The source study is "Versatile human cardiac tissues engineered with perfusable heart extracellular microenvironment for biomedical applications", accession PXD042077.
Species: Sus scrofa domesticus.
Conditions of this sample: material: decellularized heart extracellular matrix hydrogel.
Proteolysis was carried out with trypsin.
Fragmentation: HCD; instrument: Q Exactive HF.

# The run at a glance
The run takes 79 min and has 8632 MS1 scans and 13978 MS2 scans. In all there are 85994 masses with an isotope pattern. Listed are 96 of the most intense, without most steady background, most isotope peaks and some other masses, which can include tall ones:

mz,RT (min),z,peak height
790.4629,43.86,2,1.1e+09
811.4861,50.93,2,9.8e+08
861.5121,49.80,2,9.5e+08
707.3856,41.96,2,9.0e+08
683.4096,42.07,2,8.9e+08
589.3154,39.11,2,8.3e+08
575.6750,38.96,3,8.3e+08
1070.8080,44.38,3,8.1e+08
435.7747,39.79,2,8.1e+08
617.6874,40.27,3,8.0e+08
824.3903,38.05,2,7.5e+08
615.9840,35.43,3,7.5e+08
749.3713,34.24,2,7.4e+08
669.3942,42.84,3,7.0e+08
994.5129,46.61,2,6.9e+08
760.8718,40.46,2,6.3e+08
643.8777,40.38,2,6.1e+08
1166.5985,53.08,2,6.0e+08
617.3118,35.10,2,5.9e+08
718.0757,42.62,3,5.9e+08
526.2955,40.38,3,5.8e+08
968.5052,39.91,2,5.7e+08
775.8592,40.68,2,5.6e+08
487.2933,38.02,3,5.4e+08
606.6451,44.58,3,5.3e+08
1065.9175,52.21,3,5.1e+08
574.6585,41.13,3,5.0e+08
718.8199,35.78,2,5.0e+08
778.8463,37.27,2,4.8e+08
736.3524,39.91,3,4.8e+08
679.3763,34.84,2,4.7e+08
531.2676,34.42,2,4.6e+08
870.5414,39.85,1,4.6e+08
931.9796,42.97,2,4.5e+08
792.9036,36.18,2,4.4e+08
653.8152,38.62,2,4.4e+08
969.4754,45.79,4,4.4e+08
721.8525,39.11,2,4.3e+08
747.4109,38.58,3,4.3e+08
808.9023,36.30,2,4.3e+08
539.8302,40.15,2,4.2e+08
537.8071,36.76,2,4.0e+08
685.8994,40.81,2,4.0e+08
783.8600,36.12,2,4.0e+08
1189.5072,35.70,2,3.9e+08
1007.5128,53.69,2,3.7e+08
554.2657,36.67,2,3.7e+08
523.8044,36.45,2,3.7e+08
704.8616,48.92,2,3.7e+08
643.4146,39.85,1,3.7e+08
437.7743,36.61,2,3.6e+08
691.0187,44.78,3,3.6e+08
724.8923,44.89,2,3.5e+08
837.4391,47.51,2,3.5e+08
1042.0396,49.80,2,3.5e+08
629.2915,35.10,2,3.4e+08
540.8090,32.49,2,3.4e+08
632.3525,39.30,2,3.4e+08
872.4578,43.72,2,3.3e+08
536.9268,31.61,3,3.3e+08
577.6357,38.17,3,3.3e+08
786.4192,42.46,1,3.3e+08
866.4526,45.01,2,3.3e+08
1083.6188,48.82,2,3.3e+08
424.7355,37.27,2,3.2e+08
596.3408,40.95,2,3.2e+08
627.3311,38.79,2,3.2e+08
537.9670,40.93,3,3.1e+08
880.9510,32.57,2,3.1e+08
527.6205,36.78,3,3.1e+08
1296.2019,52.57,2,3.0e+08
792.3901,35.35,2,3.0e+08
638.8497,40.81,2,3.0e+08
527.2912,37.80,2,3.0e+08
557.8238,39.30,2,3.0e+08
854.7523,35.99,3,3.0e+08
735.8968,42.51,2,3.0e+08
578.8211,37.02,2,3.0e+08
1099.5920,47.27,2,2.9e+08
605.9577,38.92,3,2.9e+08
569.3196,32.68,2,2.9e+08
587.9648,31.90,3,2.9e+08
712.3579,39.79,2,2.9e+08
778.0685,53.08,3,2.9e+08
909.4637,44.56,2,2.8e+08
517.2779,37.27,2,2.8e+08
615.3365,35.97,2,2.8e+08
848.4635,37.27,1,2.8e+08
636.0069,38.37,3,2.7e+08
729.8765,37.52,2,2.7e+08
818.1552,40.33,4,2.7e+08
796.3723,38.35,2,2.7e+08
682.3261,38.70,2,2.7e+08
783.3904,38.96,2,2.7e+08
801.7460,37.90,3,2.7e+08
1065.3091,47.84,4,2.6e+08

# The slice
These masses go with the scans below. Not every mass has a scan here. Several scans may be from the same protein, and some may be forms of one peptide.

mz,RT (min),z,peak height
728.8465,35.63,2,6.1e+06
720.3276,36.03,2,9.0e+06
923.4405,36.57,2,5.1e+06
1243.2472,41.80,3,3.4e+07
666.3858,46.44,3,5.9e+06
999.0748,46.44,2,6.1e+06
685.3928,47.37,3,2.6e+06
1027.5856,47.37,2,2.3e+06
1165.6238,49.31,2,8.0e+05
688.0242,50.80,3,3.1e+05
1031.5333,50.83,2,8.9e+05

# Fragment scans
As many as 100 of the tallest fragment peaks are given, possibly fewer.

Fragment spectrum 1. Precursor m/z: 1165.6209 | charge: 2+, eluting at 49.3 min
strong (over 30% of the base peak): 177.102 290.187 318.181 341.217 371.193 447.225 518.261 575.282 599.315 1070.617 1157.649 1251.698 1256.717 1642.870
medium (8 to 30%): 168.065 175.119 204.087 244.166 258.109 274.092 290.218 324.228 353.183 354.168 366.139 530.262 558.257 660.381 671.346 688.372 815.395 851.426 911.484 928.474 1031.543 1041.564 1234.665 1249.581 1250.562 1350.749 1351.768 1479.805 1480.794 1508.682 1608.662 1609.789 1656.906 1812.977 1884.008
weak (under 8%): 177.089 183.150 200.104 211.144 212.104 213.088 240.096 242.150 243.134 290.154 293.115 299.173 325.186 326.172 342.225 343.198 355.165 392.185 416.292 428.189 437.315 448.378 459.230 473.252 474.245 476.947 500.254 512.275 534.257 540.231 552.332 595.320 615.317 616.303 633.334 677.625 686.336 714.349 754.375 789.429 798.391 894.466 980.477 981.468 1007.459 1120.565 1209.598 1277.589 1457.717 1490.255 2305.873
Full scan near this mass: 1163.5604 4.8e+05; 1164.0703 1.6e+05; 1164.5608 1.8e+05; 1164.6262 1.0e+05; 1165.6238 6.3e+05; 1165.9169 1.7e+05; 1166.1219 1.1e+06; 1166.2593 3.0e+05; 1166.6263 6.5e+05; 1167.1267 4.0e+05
Ion assignments: 244.17 = y(2), 341.22 = y(3), 599.32 = y(6), 714.35 = y(7), 815.40 = y(8), 928.47 = y(9), 1041.56 = y(10), 1251.70 = y(12), 1350.75 = y(13), 1479.81 = y(14), 1642.87 = y(15), 1812.98 = y(17), 1884.01 = y(18), 318.18 = b(2), 447.23 = b(3), 518.26 = b(4), 575.28 = b(5), 688.37 = b(6), 851.43 = b(7), 980.48 = b(8), 1234.67 = y(12)-NH3, 500.25 = b(4)-H2O, 177.10 = a(1), 290.19 = a(2), 183.15 = int PI-CO, 211.14 = int PI, 212.10 = int NP, 240.10 = int EAG-H2O, 242.15 = int AGI, 243.13 = int LE, 258.11 = int EAG, 293.12 = int YE, 324.23 = int PII, 326.17 = int EVP, 371.19 = int LEAG, 392.19 = int YEV, 437.32 = int PIII
Leading candidate: [+57.0215]-FLEAGIYEVPIIITDSGNPPK
Certainty: 70%
Close rivals: other - 30%
Protein: Cadherin-2 (CDH2, A0A4X1VGU7), if the peptide is right

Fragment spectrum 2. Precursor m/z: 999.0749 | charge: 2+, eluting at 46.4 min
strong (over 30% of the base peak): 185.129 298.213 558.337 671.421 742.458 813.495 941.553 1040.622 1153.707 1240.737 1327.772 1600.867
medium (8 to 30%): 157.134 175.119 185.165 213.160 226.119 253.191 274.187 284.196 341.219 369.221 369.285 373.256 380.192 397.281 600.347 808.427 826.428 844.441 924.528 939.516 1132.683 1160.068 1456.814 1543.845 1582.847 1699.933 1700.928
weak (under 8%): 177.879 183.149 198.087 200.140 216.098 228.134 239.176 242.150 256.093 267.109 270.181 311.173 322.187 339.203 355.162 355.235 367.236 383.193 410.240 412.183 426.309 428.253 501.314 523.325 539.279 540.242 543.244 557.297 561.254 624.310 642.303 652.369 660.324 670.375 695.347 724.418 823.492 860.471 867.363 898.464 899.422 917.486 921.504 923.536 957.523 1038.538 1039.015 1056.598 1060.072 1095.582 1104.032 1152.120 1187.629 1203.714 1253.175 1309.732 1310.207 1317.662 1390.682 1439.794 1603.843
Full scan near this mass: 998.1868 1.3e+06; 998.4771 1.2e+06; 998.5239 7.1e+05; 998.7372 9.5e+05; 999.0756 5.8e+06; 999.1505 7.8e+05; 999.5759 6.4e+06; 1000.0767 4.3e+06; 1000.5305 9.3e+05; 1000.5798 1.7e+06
Ion assignments: 175.12 = y(1), 274.19 = y(2), 373.26 = y(3), 501.31 = y(4), 558.34 = y(5), 671.42 = y(6), 742.46 = y(7), 813.50 = y(8), 941.55 = y(9), 1040.62 = y(10), 1153.71 = y(11), 1240.74 = y(12), 1327.77 = y(13), 1456.81 = y(14), 1543.85 = y(15), 1600.87 = y(16), 1699.93 = y(17), 185.13 = b(2), 298.21 = b(3), 397.28 = b(4), 670.38 = b(7), 844.44 = b(9), 957.52 = b(10), 1056.60 = b(11), 924.53 = y(9)-NH3, 1582.85 = y(16)-H2O, 523.33 = b(6)-H2O, 652.37 = b(7)-H2O, 826.43 = b(9)-H2O, 939.52 = b(10)-H2O, 157.13 = a(2), 369.29 = a(4), 185.17 = int LV-CO, 200.14 = int VQ-CO, 213.16 = int LV, 228.13 = int VQ, 242.15 = int ALG, 270.18 = int LVG, 284.20 = int ALV, 341.22 = int LVQ, 428.25 = int SLVQ, 1700.93 = y(17) iso1
Leading candidate: IALVGSESSLVQAALGQVVR
Certainty: 99%
Protein: Papilin (A0A8D0TYZ0)

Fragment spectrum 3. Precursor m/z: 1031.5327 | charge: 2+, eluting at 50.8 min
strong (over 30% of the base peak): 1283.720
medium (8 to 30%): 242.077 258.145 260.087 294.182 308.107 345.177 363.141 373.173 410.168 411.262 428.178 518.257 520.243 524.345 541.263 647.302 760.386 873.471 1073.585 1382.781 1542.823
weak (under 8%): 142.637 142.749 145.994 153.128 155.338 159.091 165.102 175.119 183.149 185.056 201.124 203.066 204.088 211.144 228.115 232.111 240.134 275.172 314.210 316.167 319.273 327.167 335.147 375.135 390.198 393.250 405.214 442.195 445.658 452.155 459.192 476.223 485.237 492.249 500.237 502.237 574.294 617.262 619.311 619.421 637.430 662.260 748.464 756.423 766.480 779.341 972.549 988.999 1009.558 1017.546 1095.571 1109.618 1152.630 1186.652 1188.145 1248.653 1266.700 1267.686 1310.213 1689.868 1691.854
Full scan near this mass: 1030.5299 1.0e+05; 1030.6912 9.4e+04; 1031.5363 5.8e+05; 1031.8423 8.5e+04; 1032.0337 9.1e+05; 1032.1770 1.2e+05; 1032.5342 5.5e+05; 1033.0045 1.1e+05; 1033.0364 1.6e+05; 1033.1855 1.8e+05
Ion assignments: 275.17 = y(2), 390.20 = y(3), 518.26 = y(4), 647.30 = y(5), 760.39 = y(6), 873.47 = y(7), 972.55 = y(8), 1073.59 = y(9), 1283.72 = y(11), 1382.78 = y(12), 1542.82 = y(13), 203.07 = b(2), 260.09 = b(3), 373.17 = b(4), 520.24 = b(5), 779.34 = b(7), 258.15 = y(2)-NH3, 1266.70 = y(11)-NH3, 185.06 = b(2)-H2O, 242.08 = b(3)-H2O, 502.24 = b(5)-H2O, 662.26 = b(6)-H2O, 345.18 = a(4), 492.25 = a(5), 183.15 = int PL-CO, 201.12 = int TV, 211.14 = int PL, 308.11 = int FC[+57.0215], 314.21 = int LTV, 405.21 = int SGLF, 411.26 = int VPLT, 524.35 = int PLTVL, 637.43 = int PLTVLL
Leading candidate: DSGLFC[+57.0215]VPLTVLLEQDQK
Certainty: 99%
Protein: Rho GTPase-activating protein 18 (ARHGAP18, A0A0B8S0B9)

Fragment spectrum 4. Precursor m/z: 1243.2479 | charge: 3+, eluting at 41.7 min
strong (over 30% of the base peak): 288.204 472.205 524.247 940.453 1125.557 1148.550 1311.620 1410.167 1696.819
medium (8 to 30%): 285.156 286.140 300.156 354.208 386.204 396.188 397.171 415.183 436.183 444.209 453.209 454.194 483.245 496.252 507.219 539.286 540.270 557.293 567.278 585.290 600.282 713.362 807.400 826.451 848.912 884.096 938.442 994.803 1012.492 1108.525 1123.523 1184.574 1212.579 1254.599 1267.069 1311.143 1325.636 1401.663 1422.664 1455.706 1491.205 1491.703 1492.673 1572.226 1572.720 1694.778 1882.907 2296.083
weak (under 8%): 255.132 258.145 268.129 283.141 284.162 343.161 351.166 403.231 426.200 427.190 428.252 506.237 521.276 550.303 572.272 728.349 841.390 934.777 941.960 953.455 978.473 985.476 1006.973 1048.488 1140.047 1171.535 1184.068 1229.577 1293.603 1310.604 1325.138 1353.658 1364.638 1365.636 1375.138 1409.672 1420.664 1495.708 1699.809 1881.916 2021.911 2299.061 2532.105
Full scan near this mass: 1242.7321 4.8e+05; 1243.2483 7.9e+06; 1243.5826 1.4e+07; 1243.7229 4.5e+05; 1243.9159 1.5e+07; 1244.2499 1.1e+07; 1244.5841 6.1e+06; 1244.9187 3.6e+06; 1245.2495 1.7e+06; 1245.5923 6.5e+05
Ion assignments: none made
Leading candidate: not identified

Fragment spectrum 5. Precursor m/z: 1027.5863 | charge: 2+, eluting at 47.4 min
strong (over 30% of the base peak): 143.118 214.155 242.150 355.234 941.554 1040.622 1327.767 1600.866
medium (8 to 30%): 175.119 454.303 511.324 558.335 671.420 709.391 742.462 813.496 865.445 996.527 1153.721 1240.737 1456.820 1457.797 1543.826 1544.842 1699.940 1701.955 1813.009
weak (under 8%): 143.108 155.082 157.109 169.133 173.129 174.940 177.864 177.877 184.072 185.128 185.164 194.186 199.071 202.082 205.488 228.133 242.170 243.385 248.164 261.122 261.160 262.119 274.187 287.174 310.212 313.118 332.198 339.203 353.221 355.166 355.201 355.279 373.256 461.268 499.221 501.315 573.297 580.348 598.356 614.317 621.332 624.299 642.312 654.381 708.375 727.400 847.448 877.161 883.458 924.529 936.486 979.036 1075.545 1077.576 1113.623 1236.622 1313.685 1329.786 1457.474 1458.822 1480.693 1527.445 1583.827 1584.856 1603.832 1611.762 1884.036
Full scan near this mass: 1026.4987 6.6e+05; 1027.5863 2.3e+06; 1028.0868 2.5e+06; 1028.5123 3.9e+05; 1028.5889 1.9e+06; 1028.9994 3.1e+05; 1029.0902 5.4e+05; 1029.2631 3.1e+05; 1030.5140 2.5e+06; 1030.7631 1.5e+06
Against scan 2, the neutral mass is about 57.02 Da heavier. Shared peaks include that scan's y(8), y(9), y(10), y(12), y(13), y(14), y(16) and y(17). Moved by the same mass: that scan's b(2) to 242.15, b(3) to 355.23, b(4) to 454.30, b(7) to 727.40, b(11) to 1113.62.
Ion assignments: 175.12 = y(1), 274.19 = y(2), 373.26 = y(3), 501.32 = y(4), 558.34 = y(5), 671.42 = y(6), 742.46 = y(7), 813.50 = y(8), 941.55 = y(9), 1040.62 = y(10), 1240.74 = y(12), 1327.77 = y(13), 1456.82 = y(14), 1600.87 = y(16), 1699.94 = y(17), 1813.01 = y(18), 242.15 = b(2), 355.23 = b(3), 454.30 = b(4), 511.32 = b(5), 598.36 = b(6), 727.40 = b(7), 1113.62 = b(11), 157.11 = y(1)-H2O, 924.53 = y(9)-NH3, 1583.83 = y(16)-NH3, 580.35 = b(6)-H2O, 709.39 = b(7)-H2O, 883.46 = b(9)-H2O, 996.53 = b(10)-H2O, 143.12 = a(1), 214.16 = a(2), 185.13 = int AL, 228.13 = int VQ
Leading candidate: [+57.0215]-IALVGSESSLVQAALGQVVR
Certainty: 70%
Close rivals: other - 30%
Protein: Papilin (A0A8D0TYZ0), if the peptide is right

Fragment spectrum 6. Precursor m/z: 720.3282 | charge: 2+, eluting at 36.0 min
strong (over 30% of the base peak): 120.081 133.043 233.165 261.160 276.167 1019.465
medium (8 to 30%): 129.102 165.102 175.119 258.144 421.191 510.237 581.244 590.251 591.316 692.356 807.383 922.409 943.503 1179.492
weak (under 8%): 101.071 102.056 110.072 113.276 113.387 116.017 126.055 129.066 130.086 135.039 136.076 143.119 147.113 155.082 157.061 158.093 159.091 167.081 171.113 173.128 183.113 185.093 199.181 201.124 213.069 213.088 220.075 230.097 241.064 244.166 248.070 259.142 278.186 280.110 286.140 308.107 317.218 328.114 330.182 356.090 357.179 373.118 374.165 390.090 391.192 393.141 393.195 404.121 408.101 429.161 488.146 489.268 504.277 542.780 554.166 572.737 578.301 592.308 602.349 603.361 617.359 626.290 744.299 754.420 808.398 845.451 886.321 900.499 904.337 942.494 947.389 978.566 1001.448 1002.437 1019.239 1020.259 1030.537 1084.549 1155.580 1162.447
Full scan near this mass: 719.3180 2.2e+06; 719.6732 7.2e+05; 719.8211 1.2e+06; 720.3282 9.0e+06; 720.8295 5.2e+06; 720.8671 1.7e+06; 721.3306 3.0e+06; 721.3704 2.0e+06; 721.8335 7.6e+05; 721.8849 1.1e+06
Ion assignments: 175.12 = y(1), 276.17 = y(2), 391.19 = y(3), 504.28 = y(4), 591.32 = y(5), 692.36 = y(6), 807.38 = y(7), 922.41 = y(8), 1019.47 = y(9), 510.24 = y(9)++, 1179.49 = y(10), 590.25 = y(10)++, 261.16 = b(2), 421.19 = b(3), 158.09 = y(1)-NH3, 259.14 = y(2)-NH3, 374.17 = y(3)-NH3, 1001.45 = y(9)-H2O, 1002.44 = y(9)-NH3, 581.24 = y(10)-H2O++, 233.17 = a(2), 393.20 = a(3), 173.13 = int SL-CO, 183.11 = int SL-H2O, 185.09 = int PD-CO, 201.12 = int SL, 213.09 = int PD, 280.11 = int FC[+57.0215]-CO, 308.11 = int FC[+57.0215], 328.11 = int PDD, 373.12 = int C[+57.0215]PD, 429.16 = int PDDT, 488.15 = int C[+57.0215]PDD, 120.08 = imm. F, 133.04 = imm. C(cam)
Leading candidate: LFC[+57.0215]PDDTSLDTR
Certainty: 99%
Protein: Papilin (A0A8D0TYZ0)
Probably co-isolated: C[+57.0215]SC[+57.0215]SPGWIGDGIK, 2+, precursor 718.82. Ions: 147.11 = y(1), 248.07 = b(2), 317.22 = y(3), 408.10 = b(3), 489.27 = y(5), 602.35 = y(6), 845.45 = y(8)

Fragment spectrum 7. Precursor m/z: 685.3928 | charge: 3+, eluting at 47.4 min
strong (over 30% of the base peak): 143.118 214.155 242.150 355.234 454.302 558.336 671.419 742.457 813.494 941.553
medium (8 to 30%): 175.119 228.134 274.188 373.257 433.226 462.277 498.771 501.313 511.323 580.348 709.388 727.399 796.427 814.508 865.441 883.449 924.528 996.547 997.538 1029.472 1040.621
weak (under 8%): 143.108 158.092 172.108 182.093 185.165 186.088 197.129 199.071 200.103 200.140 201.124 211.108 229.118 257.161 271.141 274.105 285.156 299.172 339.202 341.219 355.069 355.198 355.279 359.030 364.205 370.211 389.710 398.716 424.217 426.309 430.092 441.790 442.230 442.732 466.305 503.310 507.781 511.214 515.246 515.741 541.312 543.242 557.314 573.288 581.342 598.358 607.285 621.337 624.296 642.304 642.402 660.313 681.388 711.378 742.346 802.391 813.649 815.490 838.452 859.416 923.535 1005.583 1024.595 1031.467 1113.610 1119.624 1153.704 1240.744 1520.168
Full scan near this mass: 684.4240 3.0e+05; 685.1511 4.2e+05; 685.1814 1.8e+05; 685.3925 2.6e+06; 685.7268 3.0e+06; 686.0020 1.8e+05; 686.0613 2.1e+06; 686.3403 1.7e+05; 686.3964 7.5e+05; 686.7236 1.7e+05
Relative to scan 2, the neutral mass is about 57.02 Da heavier. Recurring here: that scan's y(5), y(6), y(7), y(8), y(9), y(10), y(11) and y(12). Shifted by that mass: that scan's b(2) to 242.15, b(3) to 355.23, b(4) to 454.30, b(7) to 727.40, b(11) to 1113.61.
Ion assignments: 175.12 = y(1), 274.19 = y(2), 373.26 = y(3), 501.31 = y(4), 558.34 = y(5), 671.42 = y(6), 742.46 = y(7), 813.49 = y(8), 941.55 = y(9), 1040.62 = y(10), 1153.70 = y(11), 1240.74 = y(12), 242.15 = b(2), 355.23 = b(3), 454.30 = b(4), 511.32 = b(5), 598.36 = b(6), 727.40 = b(7), 1113.61 = b(11), 158.09 = y(1)-NH3, 257.16 = y(2)-NH3, 541.31 = y(5)-NH3, 924.53 = y(9)-NH3, 580.35 = b(6)-H2O, 709.39 = b(7)-H2O, 796.43 = b(8)-H2O, 883.45 = b(9)-H2O, 143.12 = a(1), 214.16 = a(2), 426.31 = a(4), 172.11 = int QA-CO, 186.09 = int GQ, 200.10 = int QA, 200.14 = int VQ-CO, 201.12 = int SL, 228.13 = int VQ, 271.14 = int QAA, 274.11 = int GSE, 285.16 = int GQV, 299.17 = int VQA, 341.22 = int LVQ, 370.21 = int VQAA
Leading candidate: [+57.0215]-IALVGSESSLVQAALGQVVR
Certainty: 75%
Close rivals: other - 25%
Protein: Papilin (A0A8D0TYZ0), if the peptide is right

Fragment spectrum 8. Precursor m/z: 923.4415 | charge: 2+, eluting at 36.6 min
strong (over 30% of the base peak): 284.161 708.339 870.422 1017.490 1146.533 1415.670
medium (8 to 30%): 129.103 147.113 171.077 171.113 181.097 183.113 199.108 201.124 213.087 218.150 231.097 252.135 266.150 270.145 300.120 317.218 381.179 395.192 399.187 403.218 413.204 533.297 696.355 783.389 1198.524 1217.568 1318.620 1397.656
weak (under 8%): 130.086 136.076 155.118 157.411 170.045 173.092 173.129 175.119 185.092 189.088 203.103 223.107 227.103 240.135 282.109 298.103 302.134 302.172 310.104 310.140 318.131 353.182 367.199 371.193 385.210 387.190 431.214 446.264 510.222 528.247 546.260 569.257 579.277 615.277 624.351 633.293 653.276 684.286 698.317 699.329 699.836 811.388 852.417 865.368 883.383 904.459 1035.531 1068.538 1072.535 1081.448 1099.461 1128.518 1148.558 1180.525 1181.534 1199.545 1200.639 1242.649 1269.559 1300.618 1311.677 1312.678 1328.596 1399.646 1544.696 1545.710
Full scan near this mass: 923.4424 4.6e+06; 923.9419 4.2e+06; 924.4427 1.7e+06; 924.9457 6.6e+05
Ion assignments: 147.11 = y(1), 218.15 = y(2), 317.22 = y(3), 446.26 = y(4), 533.30 = y(5), 696.36 = y(6), 783.39 = y(7), 870.42 = y(8), 1017.49 = y(9), 1146.53 = y(10), 1217.57 = y(11), 1318.62 = y(12), 1415.67 = y(13), 708.34 = y(13)++, 201.12 = b(2), 302.17 = b(3), 431.21 = b(4), 129.10 = y(1)-H2O, 130.09 = y(1)-NH3, 852.42 = y(8)-H2O, 1128.52 = y(10)-H2O, 1300.62 = y(12)-H2O, 1397.66 = y(13)-H2O, 699.33 = y(13)-H2O++, 183.11 = b(2)-H2O, 284.16 = b(3)-H2O, 413.20 = b(4)-H2O, 811.39 = b(8)-H2O, 173.13 = a(2), 403.22 = a(4), 171.08 = int ST-H2O, 171.11 = int VA, 173.09 = int TA, 181.10 = int PT-H2O, 189.09 = int ST, 199.11 = int PT, 203.10 = int TE-CO, 213.09 = int TE-H2O, 227.10 = int EP, 231.10 = int TE, 252.14 = int PTA-H2O, 270.15 = int PTA, 300.12 = int STE-H2O, 302.13 = int TAE, 318.13 = int STE, 387.19 = int SEVA, 399.19 = int EPTA, 546.26 = int PTAEF, 633.29 = int PTAEFS, 136.08 = imm. Y, 699.84 = y(13)-H2O++ iso1
Leading candidate: LSTEPTAEFSSYSEVAK
Certainty: 99%
Protein: Reticulon (RTN4, A0A8D1UIZ3)

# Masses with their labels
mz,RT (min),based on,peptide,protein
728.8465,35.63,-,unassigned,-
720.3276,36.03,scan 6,LFC[+57.0215]PDDTSLDTR,Papilin (A0A8D0TYZ0)
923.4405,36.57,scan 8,LSTEPTAEFSSYSEVAK,RTN4
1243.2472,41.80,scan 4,unassigned,-
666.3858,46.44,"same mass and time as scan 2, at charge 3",IALVGSESSLVQAALGQVVR,Papilin (A0A8D0TYZ0)
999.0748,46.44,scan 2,IALVGSESSLVQAALGQVVR,Papilin (A0A8D0TYZ0)
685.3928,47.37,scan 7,[+57.0215]-IALVGSESSLVQAALGQVVR (uncertain),"Papilin (A0A8D0TYZ0), if the peptide is right"
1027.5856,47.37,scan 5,[+57.0215]-IALVGSESSLVQAALGQVVR (uncertain),"Papilin (A0A8D0TYZ0), if the peptide is right"
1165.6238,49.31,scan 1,[+57.0215]-FLEAGIYEVPIIITDSGNPPK (uncertain),"CDH2, if the peptide is right"
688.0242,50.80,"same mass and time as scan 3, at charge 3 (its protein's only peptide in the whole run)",DSGLFC[+57.0215]VPLTVLLEQDQK,ARHGAP18 (rests on one peptide)
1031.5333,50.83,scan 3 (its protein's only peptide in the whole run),DSGLFC[+57.0215]VPLTVLLEQDQK,ARHGAP18 (rests on one peptide)

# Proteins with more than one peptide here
- Scans 2 and 6: 2 peptides of Papilin (A0A8D0TYZ0). These scans cover residues 925-956 of its 1325 residues. Scans 5 and 7 may belong here too.